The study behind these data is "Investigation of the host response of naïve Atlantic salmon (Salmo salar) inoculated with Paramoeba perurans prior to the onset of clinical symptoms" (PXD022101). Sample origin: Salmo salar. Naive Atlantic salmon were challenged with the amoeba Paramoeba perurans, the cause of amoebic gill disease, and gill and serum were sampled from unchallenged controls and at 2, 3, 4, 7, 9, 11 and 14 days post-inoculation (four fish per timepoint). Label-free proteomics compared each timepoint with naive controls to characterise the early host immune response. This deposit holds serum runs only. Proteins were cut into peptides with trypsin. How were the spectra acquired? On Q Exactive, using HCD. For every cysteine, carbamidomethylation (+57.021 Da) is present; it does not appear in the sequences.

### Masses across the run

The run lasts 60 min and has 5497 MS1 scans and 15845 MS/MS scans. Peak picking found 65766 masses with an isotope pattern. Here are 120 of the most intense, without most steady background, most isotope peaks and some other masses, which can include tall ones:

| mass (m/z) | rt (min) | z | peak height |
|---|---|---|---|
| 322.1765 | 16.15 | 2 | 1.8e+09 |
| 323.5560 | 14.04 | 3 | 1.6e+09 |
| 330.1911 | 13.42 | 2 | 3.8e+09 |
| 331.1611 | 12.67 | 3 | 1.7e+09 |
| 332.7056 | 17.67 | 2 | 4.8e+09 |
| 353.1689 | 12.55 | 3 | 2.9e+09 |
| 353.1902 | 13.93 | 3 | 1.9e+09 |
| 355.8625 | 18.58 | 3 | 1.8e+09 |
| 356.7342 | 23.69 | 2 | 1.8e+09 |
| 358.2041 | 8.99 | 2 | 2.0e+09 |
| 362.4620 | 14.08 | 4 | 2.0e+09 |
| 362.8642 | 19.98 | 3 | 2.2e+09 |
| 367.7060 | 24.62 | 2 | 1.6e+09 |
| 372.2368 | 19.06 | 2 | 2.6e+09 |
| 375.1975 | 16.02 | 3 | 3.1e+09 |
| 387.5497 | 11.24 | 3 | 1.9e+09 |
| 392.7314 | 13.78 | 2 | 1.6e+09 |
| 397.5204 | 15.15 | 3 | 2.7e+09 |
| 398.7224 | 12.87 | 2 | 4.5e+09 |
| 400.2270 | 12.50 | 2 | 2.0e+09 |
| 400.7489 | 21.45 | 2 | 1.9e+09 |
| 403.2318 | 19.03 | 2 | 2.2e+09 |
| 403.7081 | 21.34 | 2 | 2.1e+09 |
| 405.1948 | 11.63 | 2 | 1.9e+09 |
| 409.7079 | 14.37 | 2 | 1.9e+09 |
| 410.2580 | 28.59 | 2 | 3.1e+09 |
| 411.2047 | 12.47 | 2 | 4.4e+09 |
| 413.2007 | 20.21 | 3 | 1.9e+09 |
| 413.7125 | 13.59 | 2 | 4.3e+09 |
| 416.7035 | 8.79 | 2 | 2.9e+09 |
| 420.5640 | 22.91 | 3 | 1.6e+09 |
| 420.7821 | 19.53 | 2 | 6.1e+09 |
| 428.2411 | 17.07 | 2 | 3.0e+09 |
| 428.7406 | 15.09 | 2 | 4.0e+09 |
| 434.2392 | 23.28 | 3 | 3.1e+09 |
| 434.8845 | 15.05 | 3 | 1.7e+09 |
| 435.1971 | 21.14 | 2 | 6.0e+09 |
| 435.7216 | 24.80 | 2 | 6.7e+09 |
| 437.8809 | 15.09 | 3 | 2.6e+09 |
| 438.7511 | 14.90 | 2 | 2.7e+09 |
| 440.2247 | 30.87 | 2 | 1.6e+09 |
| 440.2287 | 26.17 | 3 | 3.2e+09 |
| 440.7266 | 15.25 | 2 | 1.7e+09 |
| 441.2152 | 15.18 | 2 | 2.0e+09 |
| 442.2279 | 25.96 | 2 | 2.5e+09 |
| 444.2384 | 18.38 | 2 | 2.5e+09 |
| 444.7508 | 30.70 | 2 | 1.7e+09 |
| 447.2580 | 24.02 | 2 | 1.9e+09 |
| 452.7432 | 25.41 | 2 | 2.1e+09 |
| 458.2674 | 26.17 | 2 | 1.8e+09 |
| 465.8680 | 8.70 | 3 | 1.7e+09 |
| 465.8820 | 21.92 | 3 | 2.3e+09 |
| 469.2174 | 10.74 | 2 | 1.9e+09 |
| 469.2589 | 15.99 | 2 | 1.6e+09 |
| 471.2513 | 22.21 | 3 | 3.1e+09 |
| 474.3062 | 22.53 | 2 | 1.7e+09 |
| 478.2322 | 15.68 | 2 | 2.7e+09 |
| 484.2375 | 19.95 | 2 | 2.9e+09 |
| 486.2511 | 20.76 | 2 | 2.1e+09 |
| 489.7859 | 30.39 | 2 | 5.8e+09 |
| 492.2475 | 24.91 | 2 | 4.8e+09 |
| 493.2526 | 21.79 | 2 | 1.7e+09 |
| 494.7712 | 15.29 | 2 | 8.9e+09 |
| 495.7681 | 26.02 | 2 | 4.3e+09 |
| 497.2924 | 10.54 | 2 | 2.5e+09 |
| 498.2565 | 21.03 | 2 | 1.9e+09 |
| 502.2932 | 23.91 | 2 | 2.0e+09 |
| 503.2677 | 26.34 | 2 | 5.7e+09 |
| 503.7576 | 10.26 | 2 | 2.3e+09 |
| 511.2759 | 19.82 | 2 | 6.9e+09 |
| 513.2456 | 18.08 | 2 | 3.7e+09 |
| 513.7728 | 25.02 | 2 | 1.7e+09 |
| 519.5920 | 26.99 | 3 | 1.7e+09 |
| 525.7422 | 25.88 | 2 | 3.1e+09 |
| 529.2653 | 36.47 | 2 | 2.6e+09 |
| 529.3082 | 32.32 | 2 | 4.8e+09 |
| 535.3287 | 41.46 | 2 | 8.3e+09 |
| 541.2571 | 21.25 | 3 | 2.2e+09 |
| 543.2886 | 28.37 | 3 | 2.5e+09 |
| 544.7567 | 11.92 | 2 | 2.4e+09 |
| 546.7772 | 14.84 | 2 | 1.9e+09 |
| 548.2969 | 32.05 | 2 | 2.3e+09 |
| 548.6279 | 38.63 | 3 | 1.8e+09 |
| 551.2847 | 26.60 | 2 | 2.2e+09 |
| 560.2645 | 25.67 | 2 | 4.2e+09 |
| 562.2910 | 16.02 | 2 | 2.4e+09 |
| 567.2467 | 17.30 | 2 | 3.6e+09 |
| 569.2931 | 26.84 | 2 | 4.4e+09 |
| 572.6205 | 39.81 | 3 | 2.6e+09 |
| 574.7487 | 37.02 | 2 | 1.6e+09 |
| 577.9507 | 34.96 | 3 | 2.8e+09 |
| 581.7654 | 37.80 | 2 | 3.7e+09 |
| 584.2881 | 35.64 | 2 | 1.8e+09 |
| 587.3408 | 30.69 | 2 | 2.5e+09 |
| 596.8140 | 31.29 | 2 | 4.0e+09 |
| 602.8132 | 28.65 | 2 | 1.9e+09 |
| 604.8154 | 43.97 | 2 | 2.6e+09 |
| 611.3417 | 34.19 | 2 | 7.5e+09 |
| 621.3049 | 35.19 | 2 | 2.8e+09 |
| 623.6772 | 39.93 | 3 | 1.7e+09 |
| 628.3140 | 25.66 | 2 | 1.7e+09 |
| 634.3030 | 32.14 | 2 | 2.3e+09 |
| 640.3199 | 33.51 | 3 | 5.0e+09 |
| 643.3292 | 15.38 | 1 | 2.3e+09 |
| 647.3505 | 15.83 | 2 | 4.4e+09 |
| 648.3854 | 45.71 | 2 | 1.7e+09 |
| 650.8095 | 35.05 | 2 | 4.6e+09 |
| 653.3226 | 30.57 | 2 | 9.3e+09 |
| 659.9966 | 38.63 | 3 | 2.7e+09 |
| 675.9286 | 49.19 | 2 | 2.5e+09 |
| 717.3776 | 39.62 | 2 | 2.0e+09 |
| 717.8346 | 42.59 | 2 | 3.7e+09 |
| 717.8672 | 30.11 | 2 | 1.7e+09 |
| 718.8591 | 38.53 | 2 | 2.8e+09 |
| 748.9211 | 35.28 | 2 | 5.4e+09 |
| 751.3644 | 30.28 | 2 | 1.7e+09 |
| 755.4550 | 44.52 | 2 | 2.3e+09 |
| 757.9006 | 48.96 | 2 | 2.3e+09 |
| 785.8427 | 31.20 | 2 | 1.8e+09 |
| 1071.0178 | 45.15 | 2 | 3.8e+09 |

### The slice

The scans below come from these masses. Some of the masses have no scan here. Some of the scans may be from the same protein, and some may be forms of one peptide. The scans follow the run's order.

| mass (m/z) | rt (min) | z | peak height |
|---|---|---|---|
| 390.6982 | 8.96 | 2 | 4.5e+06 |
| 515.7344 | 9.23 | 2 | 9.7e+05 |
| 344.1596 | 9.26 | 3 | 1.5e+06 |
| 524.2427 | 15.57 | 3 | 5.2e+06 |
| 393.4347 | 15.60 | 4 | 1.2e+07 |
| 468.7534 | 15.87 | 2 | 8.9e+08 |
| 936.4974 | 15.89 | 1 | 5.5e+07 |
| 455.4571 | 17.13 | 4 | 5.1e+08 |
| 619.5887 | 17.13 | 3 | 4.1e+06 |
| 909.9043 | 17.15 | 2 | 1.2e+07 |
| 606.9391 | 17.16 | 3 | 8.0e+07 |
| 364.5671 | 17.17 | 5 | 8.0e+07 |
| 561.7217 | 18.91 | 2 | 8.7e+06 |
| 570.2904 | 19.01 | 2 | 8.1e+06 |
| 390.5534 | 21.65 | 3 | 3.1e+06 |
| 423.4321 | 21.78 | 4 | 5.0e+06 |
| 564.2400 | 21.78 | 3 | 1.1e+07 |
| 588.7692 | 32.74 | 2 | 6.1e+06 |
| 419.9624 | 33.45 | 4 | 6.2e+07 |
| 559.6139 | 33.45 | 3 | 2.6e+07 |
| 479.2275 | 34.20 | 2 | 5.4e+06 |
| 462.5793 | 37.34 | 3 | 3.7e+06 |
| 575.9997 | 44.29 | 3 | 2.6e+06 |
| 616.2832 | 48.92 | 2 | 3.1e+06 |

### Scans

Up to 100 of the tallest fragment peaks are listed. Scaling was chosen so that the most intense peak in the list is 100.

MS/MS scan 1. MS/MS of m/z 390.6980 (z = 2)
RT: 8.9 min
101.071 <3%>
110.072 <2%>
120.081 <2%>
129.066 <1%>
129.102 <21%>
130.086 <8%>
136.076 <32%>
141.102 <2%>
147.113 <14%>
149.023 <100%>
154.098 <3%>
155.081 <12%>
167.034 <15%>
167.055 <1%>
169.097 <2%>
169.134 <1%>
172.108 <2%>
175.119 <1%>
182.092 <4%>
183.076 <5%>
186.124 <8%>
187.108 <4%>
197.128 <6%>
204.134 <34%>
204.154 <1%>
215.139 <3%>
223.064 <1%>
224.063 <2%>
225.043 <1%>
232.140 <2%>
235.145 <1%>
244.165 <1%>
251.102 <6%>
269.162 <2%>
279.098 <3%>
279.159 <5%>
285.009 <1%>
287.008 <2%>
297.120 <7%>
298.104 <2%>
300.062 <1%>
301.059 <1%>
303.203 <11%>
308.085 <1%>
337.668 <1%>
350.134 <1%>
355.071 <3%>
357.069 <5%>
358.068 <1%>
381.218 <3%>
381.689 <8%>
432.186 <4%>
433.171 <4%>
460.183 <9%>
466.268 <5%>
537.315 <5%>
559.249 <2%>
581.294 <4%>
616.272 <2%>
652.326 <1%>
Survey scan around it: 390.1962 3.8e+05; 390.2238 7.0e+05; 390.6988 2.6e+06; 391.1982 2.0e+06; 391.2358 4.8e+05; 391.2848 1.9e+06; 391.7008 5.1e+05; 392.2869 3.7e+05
Peptide: QADYVGK (confident, 99%)
Protein: Fibrinogen alpha chain (LOC106578169, A0A1S3N9Y0)
Fragment matches: 101.07 -> a1 | 129.10 -> y1-H2O | 130.09 -> y1-NH3 | 136.08 -> Y immonium | 147.11 -> y1 | 172.11 -> a2 | 182.09 -> b2-H2O | 183.08 -> b2-NH3 | 186.12 -> y2-H2O | 187.11 -> y2-NH3 | 204.13 -> y2 | 297.12 -> b3-H2O | 298.10 -> b3-NH3 | 303.20 -> y3 | 350.13 -> internal ADY | 381.69 -> parent-H2O++ | 460.18 -> b4-H2O | 466.27 -> y4 | 559.25 -> b5-H2O | 581.29 -> y5 | 616.27 -> b6-H2O | 652.33 -> y6

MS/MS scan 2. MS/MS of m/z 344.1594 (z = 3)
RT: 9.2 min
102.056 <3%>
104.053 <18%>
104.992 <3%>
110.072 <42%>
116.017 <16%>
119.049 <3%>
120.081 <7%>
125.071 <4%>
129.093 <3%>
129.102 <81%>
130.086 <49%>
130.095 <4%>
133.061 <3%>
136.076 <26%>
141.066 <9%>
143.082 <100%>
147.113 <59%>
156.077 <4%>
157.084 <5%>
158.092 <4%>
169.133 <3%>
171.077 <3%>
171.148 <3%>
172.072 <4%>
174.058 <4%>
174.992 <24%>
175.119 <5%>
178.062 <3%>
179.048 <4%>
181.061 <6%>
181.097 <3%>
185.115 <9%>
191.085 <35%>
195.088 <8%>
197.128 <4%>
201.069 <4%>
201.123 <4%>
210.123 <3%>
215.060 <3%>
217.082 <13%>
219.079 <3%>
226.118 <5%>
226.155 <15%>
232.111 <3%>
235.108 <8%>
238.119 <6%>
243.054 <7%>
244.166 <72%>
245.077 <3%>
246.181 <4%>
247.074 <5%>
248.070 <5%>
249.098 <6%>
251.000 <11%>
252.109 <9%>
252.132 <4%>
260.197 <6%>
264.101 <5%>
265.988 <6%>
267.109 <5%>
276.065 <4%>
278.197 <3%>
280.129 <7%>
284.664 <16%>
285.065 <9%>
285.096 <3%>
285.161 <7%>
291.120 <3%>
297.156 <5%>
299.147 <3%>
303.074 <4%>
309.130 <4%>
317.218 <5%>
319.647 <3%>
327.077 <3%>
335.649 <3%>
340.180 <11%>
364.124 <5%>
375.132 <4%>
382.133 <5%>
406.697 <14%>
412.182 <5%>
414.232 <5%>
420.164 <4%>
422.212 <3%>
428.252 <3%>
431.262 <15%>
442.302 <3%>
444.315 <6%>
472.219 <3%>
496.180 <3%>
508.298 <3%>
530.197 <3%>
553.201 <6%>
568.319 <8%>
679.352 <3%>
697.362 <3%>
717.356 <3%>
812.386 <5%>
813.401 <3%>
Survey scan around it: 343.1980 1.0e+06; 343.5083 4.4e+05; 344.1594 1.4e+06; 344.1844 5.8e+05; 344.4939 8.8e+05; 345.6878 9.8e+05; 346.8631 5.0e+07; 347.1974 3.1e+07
Peptide: SMDEHNGLK (confident, 99%)
Protein: Microfibril-associated glycoprotein 4 (MFAP4, B5XCK0)
Fragment matches: 102.06 -> E immonium | 104.05 -> M immonium | 110.07 -> H immonium | 129.10 -> y1-H2O | 130.09 -> y1-NH3 | 147.11 -> y1 | 191.09 -> a2 | 201.07 -> b2-H2O | 219.08 -> b2 | 260.20 -> y2 | 284.66 -> y5++ | 309.13 -> internal HNG | 317.22 -> y3 | 340.18 -> y6-H2O++ | 364.12 -> internal DEH-H2O | 382.13 -> internal DEH | 406.70 -> y7++ | 414.23 -> y4-NH3 | 422.21 -> internal HNGL | 431.26 -> y4 | 472.22 -> y8++ | 496.18 -> internal DEHN | 568.32 -> y5 | 679.35 -> y6-H2O | 697.36 -> y6 | 812.39 -> y7

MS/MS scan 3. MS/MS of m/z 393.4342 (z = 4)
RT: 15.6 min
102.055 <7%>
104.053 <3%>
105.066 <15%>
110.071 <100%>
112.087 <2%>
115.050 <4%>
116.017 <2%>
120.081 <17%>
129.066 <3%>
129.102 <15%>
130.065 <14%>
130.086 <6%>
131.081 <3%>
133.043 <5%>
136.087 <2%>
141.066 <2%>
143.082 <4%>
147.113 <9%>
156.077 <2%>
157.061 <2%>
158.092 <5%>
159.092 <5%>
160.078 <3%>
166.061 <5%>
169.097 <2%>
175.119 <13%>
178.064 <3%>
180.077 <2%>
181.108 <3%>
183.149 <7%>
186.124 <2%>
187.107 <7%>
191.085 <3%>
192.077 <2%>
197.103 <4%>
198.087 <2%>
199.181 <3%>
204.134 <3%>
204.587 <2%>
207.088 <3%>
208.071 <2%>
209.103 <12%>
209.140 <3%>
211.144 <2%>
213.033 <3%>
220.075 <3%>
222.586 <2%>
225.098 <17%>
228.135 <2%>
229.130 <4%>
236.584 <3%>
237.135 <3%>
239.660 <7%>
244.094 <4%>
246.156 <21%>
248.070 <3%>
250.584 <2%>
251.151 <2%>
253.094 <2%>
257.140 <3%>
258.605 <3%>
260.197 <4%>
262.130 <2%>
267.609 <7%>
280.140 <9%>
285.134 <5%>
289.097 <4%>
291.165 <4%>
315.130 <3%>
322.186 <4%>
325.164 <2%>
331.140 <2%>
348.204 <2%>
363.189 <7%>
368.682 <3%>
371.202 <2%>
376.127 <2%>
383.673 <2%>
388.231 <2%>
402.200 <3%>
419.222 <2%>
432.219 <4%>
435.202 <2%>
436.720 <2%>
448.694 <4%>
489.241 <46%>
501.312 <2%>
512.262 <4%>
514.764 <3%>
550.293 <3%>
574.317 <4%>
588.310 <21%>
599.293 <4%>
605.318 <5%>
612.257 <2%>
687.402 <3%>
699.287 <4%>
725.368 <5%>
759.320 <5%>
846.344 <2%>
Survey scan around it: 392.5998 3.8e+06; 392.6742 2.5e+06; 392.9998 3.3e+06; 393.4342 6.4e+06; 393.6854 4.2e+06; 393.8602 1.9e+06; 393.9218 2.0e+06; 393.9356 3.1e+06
Peptide: SCSHAGVFHVGGEAR (confident, 99%)
Protein: CD44 antigen (cd44b, A0A1S3ML13)
Fragment matches: 102.06 -> E immonium | 110.07 -> H immonium | 112.09 -> R-NH3 immonium | 115.05 -> internal GG | 120.08 -> F immonium | 129.07 -> internal AG | 133.04 -> C(cam) immonium | 158.09 -> y1-NH3 | 175.12 -> y1 | 181.11 -> internal HA-CO | 197.10 -> internal SH-CO | 207.09 -> internal SH-H2O | 209.10 -> internal HA | 209.14 -> internal HV-CO | 220.08 -> a2 | 225.10 -> internal SH | 228.14 -> internal AGV | 229.13 -> y2-NH3 | 236.58 -> b4++ | 237.14 -> internal HV | 244.09 -> internal GGE | 246.16 -> y2 | 248.07 -> b2 | 257.14 -> internal FH-CO | 285.13 -> internal FH | 315.13 -> internal GGEA | 363.19 -> y7++ | 432.22 -> y4 | 436.72 -> y8++ | 489.24 -> y5 | 514.76 -> y10++ | 588.31 -> y6 | 699.29 -> b7 | 725.37 -> y7

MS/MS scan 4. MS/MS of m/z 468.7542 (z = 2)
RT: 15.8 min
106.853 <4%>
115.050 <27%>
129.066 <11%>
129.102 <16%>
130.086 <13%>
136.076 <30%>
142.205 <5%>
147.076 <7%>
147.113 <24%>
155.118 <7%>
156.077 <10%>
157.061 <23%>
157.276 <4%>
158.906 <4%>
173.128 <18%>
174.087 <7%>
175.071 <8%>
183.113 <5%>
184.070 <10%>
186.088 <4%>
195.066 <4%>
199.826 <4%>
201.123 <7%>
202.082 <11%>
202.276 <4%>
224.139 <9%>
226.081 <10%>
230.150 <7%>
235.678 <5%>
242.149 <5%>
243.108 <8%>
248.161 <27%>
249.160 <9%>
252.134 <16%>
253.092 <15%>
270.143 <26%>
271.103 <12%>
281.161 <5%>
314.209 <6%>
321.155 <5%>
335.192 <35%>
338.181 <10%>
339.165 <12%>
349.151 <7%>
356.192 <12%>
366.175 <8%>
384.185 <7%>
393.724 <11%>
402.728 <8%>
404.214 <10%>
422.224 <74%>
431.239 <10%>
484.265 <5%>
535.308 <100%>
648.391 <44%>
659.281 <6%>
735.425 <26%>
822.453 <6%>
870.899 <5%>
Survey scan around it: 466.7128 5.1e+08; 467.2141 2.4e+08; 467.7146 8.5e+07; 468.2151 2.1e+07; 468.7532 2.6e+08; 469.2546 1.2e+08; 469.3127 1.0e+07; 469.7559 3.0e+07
Peptide: GGSSLLSSTK (confident, 99%)
Protein: Fibrinogen alpha chain (LOC106578169, A0A1S3N9Y0)
Fragment matches: 115.05 -> b2 | 129.10 -> y1-H2O | 130.09 -> y1-NH3 | 147.08 -> internal SS-CO | 147.11 -> y1 | 157.06 -> internal SS-H2O | 173.13 -> internal SL-CO | 174.09 -> a3 | 175.07 -> internal SS | 183.11 -> internal SL-H2O | 184.07 -> b3-H2O | 201.12 -> internal SL | 202.08 -> b3 | 230.15 -> y2-H2O | 248.16 -> y2 | 271.10 -> b4-H2O | 314.21 -> internal SLL | 335.19 -> y3 | 384.19 -> b5-H2O | 402.73 -> y8-H2O++ | 404.21 -> y4-H2O | 422.22 -> y4 | 431.24 -> y9-H2O++ | 535.31 -> y5 | 648.39 -> y6 | 735.43 -> y7 | 822.45 -> y8

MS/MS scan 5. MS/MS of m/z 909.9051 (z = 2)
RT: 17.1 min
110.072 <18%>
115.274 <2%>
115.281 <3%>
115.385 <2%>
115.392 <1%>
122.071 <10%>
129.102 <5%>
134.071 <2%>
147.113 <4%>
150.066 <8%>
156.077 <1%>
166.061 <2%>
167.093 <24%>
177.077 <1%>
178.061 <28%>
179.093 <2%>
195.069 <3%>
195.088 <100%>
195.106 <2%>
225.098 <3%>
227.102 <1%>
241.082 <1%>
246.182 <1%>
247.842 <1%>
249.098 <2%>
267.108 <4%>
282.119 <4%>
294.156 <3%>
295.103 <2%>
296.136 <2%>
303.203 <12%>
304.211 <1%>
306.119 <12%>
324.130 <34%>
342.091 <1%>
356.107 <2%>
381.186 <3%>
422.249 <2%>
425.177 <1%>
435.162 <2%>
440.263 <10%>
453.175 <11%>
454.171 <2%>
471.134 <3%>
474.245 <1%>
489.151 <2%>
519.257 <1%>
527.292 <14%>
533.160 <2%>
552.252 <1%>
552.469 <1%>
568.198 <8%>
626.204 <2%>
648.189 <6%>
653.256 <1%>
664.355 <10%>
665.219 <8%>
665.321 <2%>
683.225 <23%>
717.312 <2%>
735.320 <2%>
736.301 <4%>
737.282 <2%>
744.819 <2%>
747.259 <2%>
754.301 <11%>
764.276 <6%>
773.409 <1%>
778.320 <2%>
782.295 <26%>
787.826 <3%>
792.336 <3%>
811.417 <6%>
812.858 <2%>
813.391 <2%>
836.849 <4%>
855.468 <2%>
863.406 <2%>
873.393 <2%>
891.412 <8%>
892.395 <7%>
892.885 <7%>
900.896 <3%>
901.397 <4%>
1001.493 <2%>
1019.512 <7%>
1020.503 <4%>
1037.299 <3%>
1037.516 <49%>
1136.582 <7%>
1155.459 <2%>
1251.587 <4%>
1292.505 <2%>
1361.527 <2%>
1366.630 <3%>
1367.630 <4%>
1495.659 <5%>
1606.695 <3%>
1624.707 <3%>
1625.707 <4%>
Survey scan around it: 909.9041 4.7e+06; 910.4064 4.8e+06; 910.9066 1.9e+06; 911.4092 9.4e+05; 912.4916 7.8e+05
Peptide: GHEEDDVPEFHSHGVK (confident, 99%)
Protein: Fibrinogen alpha chain (LOC106578169, A0A1S3N9Y0)
Fragment matches: 110.07 -> H immonium | 129.10 -> y1-H2O | 147.11 -> y1 | 167.09 -> a2 | 177.08 -> b2-H2O | 195.09 -> b2 | 225.10 -> internal HS | 227.10 -> internal PE | 246.18 -> y2 | 249.10 -> internal HE-H2O | 267.11 -> internal HE | 282.12 -> internal SHG | 294.16 -> internal HGV | 296.14 -> a3 | 303.20 -> y3 | 306.12 -> b3-H2O | 324.13 -> b3 | 381.19 -> internal SHGV | 422.25 -> y4-H2O | 425.18 -> a4 | 435.16 -> b4-H2O | 440.26 -> y4 | 453.18 -> b4 | 519.26 -> y9++ | 527.29 -> y5 | 568.20 -> b5 | 664.36 -> y6 | 665.22 -> b6-H2O | 683.23 -> b6 | 735.32 -> internal PEFHSH | 754.30 -> a7 | 764.28 -> b7-H2O | 778.32 -> b14-H2O++ | 782.30 -> b7 | 811.42 -> y7 | 812.86 -> y14++ | 836.85 -> b15++ | 900.90 -> parent-H2O++ | 901.40 -> parent-NH3++ | 1019.51 -> y9-H2O | 1020.50 -> y9-NH3 | 1037.52 -> y9 | 1136.58 -> y10 | 1155.46 -> b10 | 1251.59 -> y11 | 1292.51 -> b11 | 1361.53 -> b12-H2O | 1366.63 -> y12 | 1367.63 -> y12 isotope | 1495.66 -> y13 | 1606.70 -> y14-H2O | 1624.71 -> y14 | 1625.71 -> y14 isotope

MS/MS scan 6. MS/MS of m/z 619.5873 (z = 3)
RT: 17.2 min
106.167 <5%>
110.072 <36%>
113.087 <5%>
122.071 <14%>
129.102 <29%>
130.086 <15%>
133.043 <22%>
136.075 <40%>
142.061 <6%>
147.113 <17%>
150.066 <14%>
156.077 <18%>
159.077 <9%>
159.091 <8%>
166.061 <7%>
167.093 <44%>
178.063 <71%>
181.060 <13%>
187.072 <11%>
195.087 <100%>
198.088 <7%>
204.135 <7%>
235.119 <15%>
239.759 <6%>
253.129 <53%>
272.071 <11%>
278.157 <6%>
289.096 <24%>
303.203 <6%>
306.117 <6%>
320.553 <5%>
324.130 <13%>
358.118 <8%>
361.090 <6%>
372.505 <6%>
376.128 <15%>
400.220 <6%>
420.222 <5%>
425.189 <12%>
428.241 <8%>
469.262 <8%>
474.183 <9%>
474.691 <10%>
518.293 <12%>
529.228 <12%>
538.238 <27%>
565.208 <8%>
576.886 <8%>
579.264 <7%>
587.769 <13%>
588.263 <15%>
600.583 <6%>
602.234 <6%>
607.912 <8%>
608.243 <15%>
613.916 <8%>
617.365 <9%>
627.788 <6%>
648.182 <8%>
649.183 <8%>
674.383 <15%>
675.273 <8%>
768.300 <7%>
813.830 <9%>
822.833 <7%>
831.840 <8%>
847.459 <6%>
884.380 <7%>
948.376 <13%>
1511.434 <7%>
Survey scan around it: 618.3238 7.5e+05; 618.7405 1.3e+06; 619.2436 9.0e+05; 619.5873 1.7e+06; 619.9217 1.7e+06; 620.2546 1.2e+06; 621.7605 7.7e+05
Peptide: GHEEDDVPEFHSHGVK, carrying a calcium ion in place of two protons (+37.947 Da) at an undetermined site (tentative, 40%)
Protein: Fibrinogen alpha chain (LOC106578169, A0A1S3N9Y0), if the peptide is right
Fragment matches: 110.07 -> H immonium | 129.10 -> y1-H2O | 130.09 -> y1-NH3 | 147.11 -> y1 | 167.09 -> a2 | 195.09 -> b2 | 303.20 -> y3 | 306.12 -> b3-H2O | 324.13 -> b3 | 529.23 -> y9-H2O++ | 538.24 -> y9++ | 587.77 -> y10++ | 600.58 -> y15+++ | 613.92 -> parent-NH3+++ | 822.83 -> y14-H2O++ | 831.84 -> y14++

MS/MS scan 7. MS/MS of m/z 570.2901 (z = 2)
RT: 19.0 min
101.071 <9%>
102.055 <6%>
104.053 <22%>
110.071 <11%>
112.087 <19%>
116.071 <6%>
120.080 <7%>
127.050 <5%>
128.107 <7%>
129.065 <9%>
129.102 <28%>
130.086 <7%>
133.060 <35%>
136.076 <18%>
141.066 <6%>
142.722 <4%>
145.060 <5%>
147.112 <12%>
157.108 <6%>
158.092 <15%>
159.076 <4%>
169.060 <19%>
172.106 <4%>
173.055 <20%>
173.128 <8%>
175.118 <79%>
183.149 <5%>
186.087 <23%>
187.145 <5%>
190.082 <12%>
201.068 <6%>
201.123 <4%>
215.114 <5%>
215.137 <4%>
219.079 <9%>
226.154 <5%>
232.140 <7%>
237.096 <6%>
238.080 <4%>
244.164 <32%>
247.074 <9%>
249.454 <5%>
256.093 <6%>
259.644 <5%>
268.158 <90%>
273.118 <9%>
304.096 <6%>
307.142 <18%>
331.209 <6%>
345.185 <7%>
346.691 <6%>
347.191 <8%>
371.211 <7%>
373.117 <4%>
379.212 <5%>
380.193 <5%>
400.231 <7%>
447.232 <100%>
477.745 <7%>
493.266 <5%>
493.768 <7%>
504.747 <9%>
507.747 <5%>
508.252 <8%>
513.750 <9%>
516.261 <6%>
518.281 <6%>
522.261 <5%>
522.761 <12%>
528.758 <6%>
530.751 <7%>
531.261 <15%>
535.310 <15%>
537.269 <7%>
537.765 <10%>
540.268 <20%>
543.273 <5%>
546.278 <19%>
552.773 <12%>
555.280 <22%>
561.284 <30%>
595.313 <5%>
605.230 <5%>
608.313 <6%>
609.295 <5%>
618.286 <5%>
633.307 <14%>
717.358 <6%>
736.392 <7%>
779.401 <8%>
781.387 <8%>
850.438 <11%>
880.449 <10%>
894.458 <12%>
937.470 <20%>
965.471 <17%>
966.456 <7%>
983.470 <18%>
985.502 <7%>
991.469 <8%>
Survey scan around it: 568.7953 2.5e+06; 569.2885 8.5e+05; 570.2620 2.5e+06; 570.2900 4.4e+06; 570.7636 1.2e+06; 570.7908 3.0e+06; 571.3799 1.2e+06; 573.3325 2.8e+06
Peptide: no confident match

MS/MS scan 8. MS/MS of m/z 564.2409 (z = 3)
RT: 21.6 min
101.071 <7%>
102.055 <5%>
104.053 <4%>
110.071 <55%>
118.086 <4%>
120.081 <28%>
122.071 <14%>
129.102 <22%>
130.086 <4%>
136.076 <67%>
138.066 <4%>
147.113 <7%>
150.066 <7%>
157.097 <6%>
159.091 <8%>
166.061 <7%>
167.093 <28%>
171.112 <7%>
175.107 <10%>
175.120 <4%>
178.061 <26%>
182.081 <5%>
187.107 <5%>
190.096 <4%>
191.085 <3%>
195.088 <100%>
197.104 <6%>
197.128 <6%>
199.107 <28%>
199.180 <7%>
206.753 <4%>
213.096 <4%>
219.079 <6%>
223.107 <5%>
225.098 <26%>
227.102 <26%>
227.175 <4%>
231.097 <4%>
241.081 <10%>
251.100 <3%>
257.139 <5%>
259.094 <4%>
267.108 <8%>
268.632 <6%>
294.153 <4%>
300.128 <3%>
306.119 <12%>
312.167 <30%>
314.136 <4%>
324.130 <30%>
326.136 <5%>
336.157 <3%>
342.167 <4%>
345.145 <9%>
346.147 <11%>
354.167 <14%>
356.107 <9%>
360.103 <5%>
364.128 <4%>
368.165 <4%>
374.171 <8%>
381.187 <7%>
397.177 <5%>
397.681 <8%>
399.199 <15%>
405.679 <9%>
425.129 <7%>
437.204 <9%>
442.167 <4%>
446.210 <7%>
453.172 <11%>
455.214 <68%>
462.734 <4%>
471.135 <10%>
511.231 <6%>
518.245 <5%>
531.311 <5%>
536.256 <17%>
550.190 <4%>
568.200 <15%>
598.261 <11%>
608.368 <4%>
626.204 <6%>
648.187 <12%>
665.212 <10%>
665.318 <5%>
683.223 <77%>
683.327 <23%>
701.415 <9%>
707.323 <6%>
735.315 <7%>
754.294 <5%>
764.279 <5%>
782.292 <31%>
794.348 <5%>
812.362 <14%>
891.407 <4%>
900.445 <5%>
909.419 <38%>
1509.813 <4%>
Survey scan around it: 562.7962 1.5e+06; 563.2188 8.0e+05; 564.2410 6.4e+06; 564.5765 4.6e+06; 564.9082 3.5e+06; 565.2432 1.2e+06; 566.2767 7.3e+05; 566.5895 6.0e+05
Against scan 5, the neutral mass is about 128.09 Da lighter. Shared peaks include that scan's b2, b3, b4, b5, b6 and b7. Moved by the same mass: scan 5's y2 to 118.09 (y1 here), y3 to 175.11 (y2 here), y4 to 312.17 (y3 here), y5 to 399.20 (y4 here), y6 to 536.26 (y5 here).
Peptide: GHEEDDVPEFHSHGV (confident, 99%)
Protein: Fibrinogen alpha chain (LOC106578169, A0A1S3N9Y0)
Fragment matches: 102.06 -> E immonium | 110.07 -> H immonium | 118.09 -> y1 | 120.08 -> F immonium | 157.10 -> y2-H2O | 167.09 -> a2 | 175.11 -> y2 | 195.09 -> b2 | 197.10 -> internal HS-CO | 197.13 -> internal VP | 199.11 -> internal PE-CO | 225.10 -> internal HS | 227.10 -> internal PE | 231.10 -> internal EE-CO | 241.08 -> internal EE-H2O | 259.09 -> internal EE | 267.11 -> internal HE | 268.63 -> y5++ | 306.12 -> b3-H2O | 312.17 -> y3 | 324.13 -> b3 | 342.17 -> y6++ | 360.10 -> internal EDD | 374.17 -> internal PEF | 381.19 -> y4-H2O | 397.68 -> y7-H2O++ | 399.20 -> y4 | 446.21 -> y8-H2O++ | 453.17 -> b4 | 455.21 -> y8++ | 511.23 -> internal PEFH | 518.25 -> y5-H2O | 536.26 -> y5 | 550.19 -> b5-H2O | 568.20 -> b5 | 598.26 -> internal PEFHS | 665.21 -> b6-H2O | 665.32 -> y6-H2O | 683.22 -> b6 | 683.33 -> y6 | 764.28 -> b7-H2O | 782.29 -> b7 | 794.35 -> y7-H2O | 812.36 -> y7 | 891.41 -> y8-H2O | 909.42 -> y8

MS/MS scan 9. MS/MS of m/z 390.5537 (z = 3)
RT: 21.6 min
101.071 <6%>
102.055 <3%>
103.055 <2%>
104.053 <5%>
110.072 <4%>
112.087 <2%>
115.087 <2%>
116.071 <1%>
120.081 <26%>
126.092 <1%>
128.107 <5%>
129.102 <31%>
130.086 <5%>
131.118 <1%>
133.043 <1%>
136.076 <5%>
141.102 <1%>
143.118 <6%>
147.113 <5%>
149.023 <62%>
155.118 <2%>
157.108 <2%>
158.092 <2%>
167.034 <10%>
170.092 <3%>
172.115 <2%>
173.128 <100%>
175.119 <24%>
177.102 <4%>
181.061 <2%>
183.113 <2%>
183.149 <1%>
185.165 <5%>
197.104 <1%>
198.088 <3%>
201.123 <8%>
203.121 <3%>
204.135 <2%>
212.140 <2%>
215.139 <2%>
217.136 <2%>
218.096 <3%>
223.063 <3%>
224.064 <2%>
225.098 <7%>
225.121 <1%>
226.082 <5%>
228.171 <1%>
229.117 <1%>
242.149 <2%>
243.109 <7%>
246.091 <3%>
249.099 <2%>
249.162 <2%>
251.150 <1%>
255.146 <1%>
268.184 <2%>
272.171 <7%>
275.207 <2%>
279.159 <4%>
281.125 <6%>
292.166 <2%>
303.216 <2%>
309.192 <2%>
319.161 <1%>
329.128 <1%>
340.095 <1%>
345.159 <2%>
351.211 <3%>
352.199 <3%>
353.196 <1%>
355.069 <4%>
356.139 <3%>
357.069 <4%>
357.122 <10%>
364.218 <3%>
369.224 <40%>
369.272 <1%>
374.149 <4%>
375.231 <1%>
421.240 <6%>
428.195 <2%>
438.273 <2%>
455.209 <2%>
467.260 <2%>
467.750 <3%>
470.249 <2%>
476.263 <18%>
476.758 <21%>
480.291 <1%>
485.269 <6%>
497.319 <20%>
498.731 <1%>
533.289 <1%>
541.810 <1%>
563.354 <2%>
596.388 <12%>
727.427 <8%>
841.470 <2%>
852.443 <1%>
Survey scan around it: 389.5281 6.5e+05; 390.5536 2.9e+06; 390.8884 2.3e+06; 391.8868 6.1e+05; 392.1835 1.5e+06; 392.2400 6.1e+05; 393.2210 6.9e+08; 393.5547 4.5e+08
Peptide: SLQNMVKPPR (confident, 99%)
Protein: Macrophage-capping protein (LOC106568976, A0A1S3LWQ4)
Fragment matches: 101.07 -> Q immonium | 104.05 -> M immonium | 112.09 -> R-NH3 immonium | 157.11 -> y1-H2O | 158.09 -> y1-NH3 | 173.13 -> a2 | 175.12 -> y1 | 183.11 -> b2-H2O | 201.12 -> b2 | 218.10 -> internal NM-CO | 228.17 -> internal VK | 242.15 -> internal LQ | 243.11 -> internal QN | 246.09 -> internal NM | 249.16 -> y4++ | 255.15 -> y2-NH3 | 272.17 -> y2 | 345.16 -> internal NMV | 351.21 -> y3-H2O | 352.20 -> y3-NH3 | 364.22 -> y6++ | 369.22 -> y3 | 374.15 -> internal QNM | 421.24 -> y7++ | 476.76 -> y8-NH3++ | 480.29 -> y4-NH3 | 485.27 -> y8++ | 497.32 -> y4 | 541.81 -> y9++ | 596.39 -> y5 | 727.43 -> y6 | 841.47 -> y7

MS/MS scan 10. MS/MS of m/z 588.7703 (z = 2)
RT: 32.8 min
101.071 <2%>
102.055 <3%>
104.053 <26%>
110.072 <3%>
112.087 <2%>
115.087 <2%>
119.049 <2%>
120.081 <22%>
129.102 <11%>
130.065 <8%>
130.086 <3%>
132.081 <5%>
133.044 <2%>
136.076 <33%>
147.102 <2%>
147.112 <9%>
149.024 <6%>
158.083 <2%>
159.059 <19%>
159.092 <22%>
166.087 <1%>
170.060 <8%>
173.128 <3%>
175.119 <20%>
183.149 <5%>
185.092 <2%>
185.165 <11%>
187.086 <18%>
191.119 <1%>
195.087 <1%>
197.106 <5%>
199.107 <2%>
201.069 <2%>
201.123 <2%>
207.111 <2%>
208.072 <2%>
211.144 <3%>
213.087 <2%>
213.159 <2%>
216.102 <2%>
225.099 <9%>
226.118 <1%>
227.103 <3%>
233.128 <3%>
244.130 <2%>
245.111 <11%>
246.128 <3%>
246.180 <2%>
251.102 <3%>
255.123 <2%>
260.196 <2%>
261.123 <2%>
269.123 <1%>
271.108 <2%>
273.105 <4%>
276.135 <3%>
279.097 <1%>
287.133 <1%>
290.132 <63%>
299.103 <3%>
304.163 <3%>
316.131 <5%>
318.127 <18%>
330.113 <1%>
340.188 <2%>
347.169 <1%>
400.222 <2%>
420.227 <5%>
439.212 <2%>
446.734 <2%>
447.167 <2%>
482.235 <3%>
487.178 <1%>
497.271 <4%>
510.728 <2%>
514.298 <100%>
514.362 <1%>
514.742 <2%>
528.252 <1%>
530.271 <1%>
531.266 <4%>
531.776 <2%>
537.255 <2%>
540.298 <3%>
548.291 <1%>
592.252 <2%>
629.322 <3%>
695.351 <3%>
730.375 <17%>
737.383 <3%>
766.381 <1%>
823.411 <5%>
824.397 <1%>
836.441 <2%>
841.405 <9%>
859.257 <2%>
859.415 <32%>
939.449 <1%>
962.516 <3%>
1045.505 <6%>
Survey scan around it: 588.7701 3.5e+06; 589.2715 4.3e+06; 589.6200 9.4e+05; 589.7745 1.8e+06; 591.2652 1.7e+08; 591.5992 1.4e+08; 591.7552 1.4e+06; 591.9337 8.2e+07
Peptide: MWETDPLER (confident, 99%)
Protein: Macrophage-capping protein (LOC106568976, A0A1S3LWQ4)
Fragment matches: 102.06 -> E immonium | 104.05 -> M immonium | 112.09 -> R-NH3 immonium | 159.09 -> W immonium | 175.12 -> y1 | 183.15 -> internal PL-CO | 185.09 -> internal DP-CO | 211.14 -> internal PL | 213.09 -> internal DP | 287.13 -> y2-NH3 | 290.13 -> a2 | 304.16 -> y2 | 316.13 -> internal WE | 318.13 -> b2 | 340.19 -> internal PLE | 400.22 -> y3-NH3 | 447.17 -> b3 | 497.27 -> y4-NH3 | 514.30 -> y4 | 514.74 -> y8-NH3++ | 629.32 -> y5 | 730.38 -> y6 | 841.41 -> y7-H2O | 859.42 -> y7 | 1045.51 -> y8

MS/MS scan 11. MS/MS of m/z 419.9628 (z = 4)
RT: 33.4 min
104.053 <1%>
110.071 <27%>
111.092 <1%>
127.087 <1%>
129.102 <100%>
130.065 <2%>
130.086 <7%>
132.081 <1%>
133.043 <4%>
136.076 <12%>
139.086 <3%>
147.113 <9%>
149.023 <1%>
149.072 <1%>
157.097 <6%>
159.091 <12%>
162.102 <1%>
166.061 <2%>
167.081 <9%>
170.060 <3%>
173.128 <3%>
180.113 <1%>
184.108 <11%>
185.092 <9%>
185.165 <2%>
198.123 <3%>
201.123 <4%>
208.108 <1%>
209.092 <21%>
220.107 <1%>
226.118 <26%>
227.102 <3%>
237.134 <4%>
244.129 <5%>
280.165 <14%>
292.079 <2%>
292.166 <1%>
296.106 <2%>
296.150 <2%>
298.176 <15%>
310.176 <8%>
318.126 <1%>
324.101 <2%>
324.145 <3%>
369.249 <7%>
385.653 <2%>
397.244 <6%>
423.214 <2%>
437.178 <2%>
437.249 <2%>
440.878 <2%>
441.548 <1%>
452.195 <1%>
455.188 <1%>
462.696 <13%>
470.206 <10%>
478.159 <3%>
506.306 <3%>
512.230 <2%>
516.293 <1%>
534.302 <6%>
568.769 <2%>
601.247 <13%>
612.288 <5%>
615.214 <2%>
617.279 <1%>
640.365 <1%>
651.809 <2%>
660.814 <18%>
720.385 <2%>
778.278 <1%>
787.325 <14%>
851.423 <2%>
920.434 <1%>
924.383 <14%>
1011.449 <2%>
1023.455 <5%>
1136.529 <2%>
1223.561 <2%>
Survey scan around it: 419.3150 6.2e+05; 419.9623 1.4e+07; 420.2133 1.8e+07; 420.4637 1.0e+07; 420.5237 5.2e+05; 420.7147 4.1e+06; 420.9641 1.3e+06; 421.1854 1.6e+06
Peptide: IDKPSLVHWMCYK (confident, 99%)
Protein: Phosphatidylcholine-sterol acyltransferase (lcat, A0A1S3KMB6)
Fragment matches: 104.05 -> M immonium | 110.07 -> H immonium | 129.10 -> y1-H2O | 130.09 -> y1-NH3 | 133.04 -> C(cam) immonium | 136.08 -> Y immonium | 147.11 -> y1 | 159.09 -> W immonium | 201.12 -> a2 | 280.17 -> internal PSL-H2O | 292.17 -> y2-H2O | 298.18 -> internal PSL | 310.18 -> y2 | 385.65 -> y5-NH3++ | 397.24 -> internal PSLV | 423.21 -> internal VHW | 437.25 -> b8-NH3++ | 440.88 -> y10+++ | 452.20 -> y3-H2O | 455.19 -> internal HWM | 462.70 -> y6++ | 470.21 -> y3 | 478.16 -> internal WMC | 512.23 -> y7++ | 534.30 -> internal PSLVH | 568.77 -> y8++ | 601.25 -> y4 | 612.29 -> y9++ | 615.21 -> internal HWMC | 651.81 -> y10-H2O++ | 660.81 -> y10++ | 720.39 -> internal PSLVHW | 787.33 -> y5 | 924.38 -> y6 | 1023.46 -> y7 | 1136.53 -> y8 | 1223.56 -> y9

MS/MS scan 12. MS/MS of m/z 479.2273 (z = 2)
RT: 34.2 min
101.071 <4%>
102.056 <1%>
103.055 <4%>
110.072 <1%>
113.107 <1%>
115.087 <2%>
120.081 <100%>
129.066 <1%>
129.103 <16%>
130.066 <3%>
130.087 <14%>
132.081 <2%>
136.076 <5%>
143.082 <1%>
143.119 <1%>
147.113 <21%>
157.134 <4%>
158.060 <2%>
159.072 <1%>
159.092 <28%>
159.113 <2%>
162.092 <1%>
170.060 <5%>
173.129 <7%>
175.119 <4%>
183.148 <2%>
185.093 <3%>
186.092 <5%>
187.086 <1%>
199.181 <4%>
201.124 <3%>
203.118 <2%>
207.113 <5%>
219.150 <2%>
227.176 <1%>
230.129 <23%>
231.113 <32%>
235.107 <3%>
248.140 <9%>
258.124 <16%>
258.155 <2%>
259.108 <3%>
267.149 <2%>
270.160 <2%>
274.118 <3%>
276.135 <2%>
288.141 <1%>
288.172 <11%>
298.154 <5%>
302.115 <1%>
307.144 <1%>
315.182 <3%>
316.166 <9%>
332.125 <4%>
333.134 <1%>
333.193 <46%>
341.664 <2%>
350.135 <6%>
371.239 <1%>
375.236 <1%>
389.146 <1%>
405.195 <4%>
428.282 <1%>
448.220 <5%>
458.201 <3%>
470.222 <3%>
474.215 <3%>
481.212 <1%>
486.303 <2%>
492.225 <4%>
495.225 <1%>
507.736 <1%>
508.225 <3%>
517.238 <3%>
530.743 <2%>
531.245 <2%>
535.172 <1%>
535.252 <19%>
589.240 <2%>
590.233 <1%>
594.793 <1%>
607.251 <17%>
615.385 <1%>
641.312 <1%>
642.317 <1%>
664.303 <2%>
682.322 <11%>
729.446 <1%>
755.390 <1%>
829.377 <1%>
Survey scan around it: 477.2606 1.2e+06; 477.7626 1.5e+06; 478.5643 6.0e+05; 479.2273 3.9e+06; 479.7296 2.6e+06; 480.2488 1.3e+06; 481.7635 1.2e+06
Peptide: QFFSDWK (confident, 99%)
Protein: Macrophage-capping protein (LOC106568976, A0A1S3LWQ4)
Fragment matches: 101.07 -> a1 | 120.08 -> F immonium | 129.10 -> y1-H2O | 130.09 -> y1-NH3 | 147.11 -> y1 | 159.09 -> W immonium | 207.11 -> internal FS-CO | 235.11 -> internal FS | 248.14 -> a2 | 258.12 -> b2-H2O | 259.11 -> b2-NH3 | 274.12 -> internal DW-CO | 276.14 -> b2 | 302.12 -> internal DW | 315.18 -> y2-H2O | 316.17 -> y2-NH3 | 332.13 -> internal FSD-H2O | 333.19 -> y2 | 341.66 -> y5++ | 350.14 -> internal FSD | 389.15 -> internal SDW | 405.20 -> b3-H2O | 448.22 -> y3 | 470.22 -> parent-H2O++ | 492.23 -> b4-H2O | 517.24 -> y4-H2O | 535.25 -> y4 | 607.25 -> b5-H2O | 664.30 -> y5-H2O | 682.32 -> y5

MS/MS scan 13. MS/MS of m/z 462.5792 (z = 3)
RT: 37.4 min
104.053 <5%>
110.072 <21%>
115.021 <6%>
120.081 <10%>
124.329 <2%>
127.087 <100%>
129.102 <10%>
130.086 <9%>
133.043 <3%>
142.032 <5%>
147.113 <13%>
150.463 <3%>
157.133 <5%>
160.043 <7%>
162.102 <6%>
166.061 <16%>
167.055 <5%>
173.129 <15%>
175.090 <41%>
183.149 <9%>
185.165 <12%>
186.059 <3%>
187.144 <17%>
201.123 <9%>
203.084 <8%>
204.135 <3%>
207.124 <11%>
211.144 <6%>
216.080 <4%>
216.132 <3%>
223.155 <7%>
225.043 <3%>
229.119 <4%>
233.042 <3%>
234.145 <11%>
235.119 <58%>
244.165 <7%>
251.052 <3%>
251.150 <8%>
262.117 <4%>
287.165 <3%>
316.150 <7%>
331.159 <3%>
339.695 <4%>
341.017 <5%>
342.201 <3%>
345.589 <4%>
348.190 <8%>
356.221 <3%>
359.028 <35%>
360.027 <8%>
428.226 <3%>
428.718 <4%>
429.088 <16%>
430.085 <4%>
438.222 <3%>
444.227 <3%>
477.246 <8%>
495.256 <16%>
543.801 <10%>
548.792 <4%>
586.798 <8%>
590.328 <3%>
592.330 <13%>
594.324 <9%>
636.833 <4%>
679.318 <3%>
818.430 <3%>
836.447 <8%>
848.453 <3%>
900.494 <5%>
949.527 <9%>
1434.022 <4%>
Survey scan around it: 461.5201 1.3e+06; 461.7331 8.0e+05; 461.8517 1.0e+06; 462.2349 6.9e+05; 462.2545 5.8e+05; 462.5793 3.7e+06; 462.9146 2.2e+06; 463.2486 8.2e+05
Peptide: AMPHLEIVFNSK (confident, 99%)
Protein: Phosphatidylcholine-sterol acyltransferase (lcat, A0A1S3KMB6)
Fragment matches: 104.05 -> M immonium | 110.07 -> H immonium | 120.08 -> F immonium | 129.10 -> y1-H2O | 130.09 -> y1-NH3 | 147.11 -> y1 | 175.09 -> a2 | 203.08 -> b2 | 216.13 -> y2-H2O | 234.15 -> y2 | 331.16 -> y3-NH3 | 342.20 -> internal EIV | 348.19 -> y3 | 477.25 -> y4-H2O | 495.26 -> y4 | 543.80 -> y9++ | 590.33 -> internal PHLEI | 592.33 -> y10++ | 594.32 -> y5 | 679.32 -> b6 | 818.43 -> y7-H2O | 836.45 -> y7 | 949.53 -> y8

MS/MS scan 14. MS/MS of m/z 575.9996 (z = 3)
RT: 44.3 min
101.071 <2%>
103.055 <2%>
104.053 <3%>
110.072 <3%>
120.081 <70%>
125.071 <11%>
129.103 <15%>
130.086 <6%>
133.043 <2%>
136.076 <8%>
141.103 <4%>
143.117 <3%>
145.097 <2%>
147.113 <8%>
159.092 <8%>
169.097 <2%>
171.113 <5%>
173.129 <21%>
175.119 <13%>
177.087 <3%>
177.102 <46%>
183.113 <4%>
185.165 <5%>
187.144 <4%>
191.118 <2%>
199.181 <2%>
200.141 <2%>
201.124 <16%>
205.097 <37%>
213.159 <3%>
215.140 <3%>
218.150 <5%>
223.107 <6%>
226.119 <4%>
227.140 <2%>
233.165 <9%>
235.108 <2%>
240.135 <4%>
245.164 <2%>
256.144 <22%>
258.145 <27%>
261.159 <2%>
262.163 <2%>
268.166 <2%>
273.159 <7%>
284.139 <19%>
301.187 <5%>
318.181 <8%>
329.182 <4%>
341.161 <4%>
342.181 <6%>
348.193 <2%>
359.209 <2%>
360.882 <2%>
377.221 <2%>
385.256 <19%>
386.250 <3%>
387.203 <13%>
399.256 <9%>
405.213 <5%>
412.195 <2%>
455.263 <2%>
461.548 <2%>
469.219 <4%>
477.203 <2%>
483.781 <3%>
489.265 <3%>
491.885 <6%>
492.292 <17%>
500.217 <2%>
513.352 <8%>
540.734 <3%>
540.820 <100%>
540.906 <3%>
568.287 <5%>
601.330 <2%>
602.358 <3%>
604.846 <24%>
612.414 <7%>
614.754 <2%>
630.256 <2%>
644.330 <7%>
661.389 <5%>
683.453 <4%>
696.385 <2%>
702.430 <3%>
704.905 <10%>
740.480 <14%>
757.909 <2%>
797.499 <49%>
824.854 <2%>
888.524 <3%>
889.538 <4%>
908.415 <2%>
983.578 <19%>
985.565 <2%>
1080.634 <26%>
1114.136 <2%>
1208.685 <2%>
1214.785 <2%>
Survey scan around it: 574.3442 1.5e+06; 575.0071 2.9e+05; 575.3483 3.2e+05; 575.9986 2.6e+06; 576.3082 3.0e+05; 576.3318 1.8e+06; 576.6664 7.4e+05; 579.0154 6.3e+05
Peptide: GFISLGAPWGGAVKPIR (tentative, 50%); alternatively GFISLGAPWGGAVKPLR (tentative, 50%)
The I/L forms fit the peaks equally well.
Protein: Phosphatidylcholine-sterol acyltransferase (lcat, A0A1S3KMB6)
Fragment matches, assuming the first: 120.08 -> F immonium | 141.10 -> internal AP-CO | 143.12 -> internal LG-CO | 159.09 -> W immonium | 169.10 -> internal AP | 171.11 -> internal LG | 173.13 -> internal IS-CO | 175.12 -> y1 | 177.10 -> a2 | 183.11 -> internal IS-H2O | 201.12 -> internal IS | 205.10 -> b2 | 226.12 -> internal GAP | 233.17 -> internal FI-CO | 240.14 -> internal SLG-H2O | 256.14 -> internal PW-CO | 258.15 -> internal SLG | 261.16 -> internal FI | 284.14 -> internal PW | 318.18 -> b3 | 329.18 -> internal SLGA | 341.16 -> internal PWG | 348.19 -> internal FIS | 377.22 -> a4 | 385.26 -> y3 | 387.20 -> b4-H2O | 399.26 -> y8++ | 405.21 -> b4 | 412.20 -> internal GAPW | 469.22 -> internal PWGGA | 483.78 -> y9-NH3++ | 492.29 -> y9++ | 513.35 -> y4 | 540.82 -> y10++ | 568.29 -> internal PWGGAV | 604.85 -> y12++ | 612.41 -> y5 | 661.39 -> y13++ | 683.45 -> y6 | 696.39 -> y14-NH3++ | 704.91 -> y14++ | 740.48 -> y7 | 797.50 -> y8 | 983.58 -> y9 | 1080.63 -> y10 | 1208.69 -> y12

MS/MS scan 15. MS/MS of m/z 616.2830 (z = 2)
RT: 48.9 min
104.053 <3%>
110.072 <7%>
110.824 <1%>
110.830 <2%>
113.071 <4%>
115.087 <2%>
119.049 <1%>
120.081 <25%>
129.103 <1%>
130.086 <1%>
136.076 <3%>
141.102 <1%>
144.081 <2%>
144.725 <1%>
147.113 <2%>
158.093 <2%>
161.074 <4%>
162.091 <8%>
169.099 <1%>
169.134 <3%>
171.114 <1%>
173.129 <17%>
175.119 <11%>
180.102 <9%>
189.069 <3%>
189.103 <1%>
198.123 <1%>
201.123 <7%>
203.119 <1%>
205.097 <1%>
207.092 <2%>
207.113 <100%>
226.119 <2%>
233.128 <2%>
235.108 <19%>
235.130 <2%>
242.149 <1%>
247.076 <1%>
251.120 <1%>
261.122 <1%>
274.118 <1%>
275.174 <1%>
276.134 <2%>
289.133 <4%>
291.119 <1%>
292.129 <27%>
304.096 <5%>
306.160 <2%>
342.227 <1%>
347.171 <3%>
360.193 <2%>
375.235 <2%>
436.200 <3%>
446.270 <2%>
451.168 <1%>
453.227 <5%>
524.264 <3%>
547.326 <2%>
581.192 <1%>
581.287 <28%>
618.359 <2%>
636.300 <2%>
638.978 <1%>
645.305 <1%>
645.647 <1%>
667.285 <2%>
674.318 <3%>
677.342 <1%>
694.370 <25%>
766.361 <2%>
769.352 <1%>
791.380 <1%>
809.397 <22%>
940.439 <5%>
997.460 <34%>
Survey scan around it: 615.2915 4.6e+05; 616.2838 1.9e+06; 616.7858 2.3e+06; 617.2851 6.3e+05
Peptide: SFGMDLGAFMR (confident, 99%)
Protein: Fibrinogen alpha chain (LOC106578169, A0A1S3N9Y0)
Fragment matches: 104.05 -> M immonium | 120.08 -> F immonium | 158.09 -> y1-NH3 | 161.07 -> internal GM-CO | 171.11 -> internal LG | 175.12 -> y1 | 189.07 -> internal GM | 205.10 -> internal FG | 207.11 -> a2 | 235.11 -> b2 | 242.15 -> internal LGA | 247.08 -> internal MD | 274.12 -> b3-H2O | 276.13 -> internal GAF | 289.13 -> y2-NH3 | 292.13 -> b3 | 304.10 -> internal GMD | 306.16 -> y2 | 436.20 -> y3-NH3 | 451.17 -> internal FGMD | 453.23 -> y3 | 524.26 -> y4 | 581.29 -> y5 | 677.34 -> y6-NH3 | 694.37 -> y6 | 791.38 -> y7-H2O | 809.40 -> y7 | 940.44 -> y8 | 997.46 -> y9

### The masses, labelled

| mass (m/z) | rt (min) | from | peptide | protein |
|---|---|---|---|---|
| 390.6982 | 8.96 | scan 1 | QADYVGK | Fibrinogen alpha chain (A0A1S3N9Y0) |
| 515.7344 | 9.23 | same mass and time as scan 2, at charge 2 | SMDEHNGLK | MFAP4 |
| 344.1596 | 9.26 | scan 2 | SMDEHNGLK | MFAP4 |
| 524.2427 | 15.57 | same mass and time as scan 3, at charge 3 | SCSHAGVFHVGGEAR | cd44b |
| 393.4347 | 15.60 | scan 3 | SCSHAGVFHVGGEAR | cd44b |
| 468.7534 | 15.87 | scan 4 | GGSSLLSSTK | Fibrinogen alpha chain (A0A1S3N9Y0) |
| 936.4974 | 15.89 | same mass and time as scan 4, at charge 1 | GGSSLLSSTK | Fibrinogen alpha chain (A0A1S3N9Y0) |
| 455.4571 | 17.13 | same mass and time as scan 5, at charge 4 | GHEEDDVPEFHSHGVK | Fibrinogen alpha chain (A0A1S3N9Y0) |
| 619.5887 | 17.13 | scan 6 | GHEEDDVPEFHSHGVK and a calcium ion in place of two protons (+37.947 Da), position not fixed by the fragments (only a guess) | Fibrinogen alpha chain (A0A1S3N9Y0), if the peptide is right |
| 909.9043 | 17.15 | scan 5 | GHEEDDVPEFHSHGVK | Fibrinogen alpha chain (A0A1S3N9Y0) |
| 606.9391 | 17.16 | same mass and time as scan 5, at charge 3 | GHEEDDVPEFHSHGVK | Fibrinogen alpha chain (A0A1S3N9Y0) |
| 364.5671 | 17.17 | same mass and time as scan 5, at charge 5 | GHEEDDVPEFHSHGVK | Fibrinogen alpha chain (A0A1S3N9Y0) |
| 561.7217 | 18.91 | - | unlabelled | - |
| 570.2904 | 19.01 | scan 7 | unlabelled | - |
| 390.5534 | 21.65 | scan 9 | SLQNMVKPPR | Macrophage-capping protein (A0A1S3LWQ4) |
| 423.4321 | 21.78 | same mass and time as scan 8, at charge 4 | GHEEDDVPEFHSHGV | Fibrinogen alpha chain (A0A1S3N9Y0) |
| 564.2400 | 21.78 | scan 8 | GHEEDDVPEFHSHGV | Fibrinogen alpha chain (A0A1S3N9Y0) |
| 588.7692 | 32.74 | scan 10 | MWETDPLER | Macrophage-capping protein (A0A1S3LWQ4) |
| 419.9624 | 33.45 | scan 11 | IDKPSLVHWMCYK | lcat |
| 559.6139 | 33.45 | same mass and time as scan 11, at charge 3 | IDKPSLVHWMCYK | lcat |
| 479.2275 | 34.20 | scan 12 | QFFSDWK | Macrophage-capping protein (A0A1S3LWQ4) |
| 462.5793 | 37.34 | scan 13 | AMPHLEIVFNSK | lcat |
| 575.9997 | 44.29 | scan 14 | GFISLGAPWGGAVKPIR (I or L uncertain) | lcat |
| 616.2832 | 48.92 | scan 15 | SFGMDLGAFMR | Fibrinogen alpha chain (A0A1S3N9Y0) |

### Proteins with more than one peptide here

- Scans 1, 4, 5, 8 and 15: 5 peptides of Fibrinogen alpha chain (LOC106578169, A0A1S3N9Y0). These scans cover residues 436-445, 457-483 and 491-497 of its 503 residues. Scan 6 may belong here too.
- Scans 9, 10 and 12: 3 peptides of Macrophage-capping protein (LOC106568976, A0A1S3LWQ4). These scans cover residues 335-341, 600-609 and 707-715 of its 720 residues.
- Scans 11, 13 and 14: 3 peptides of Phosphatidylcholine-sterol acyltransferase (lcat, A0A1S3KMB6). These scans cover residues 63-75, 228-244 and 397-408 of its 456 residues.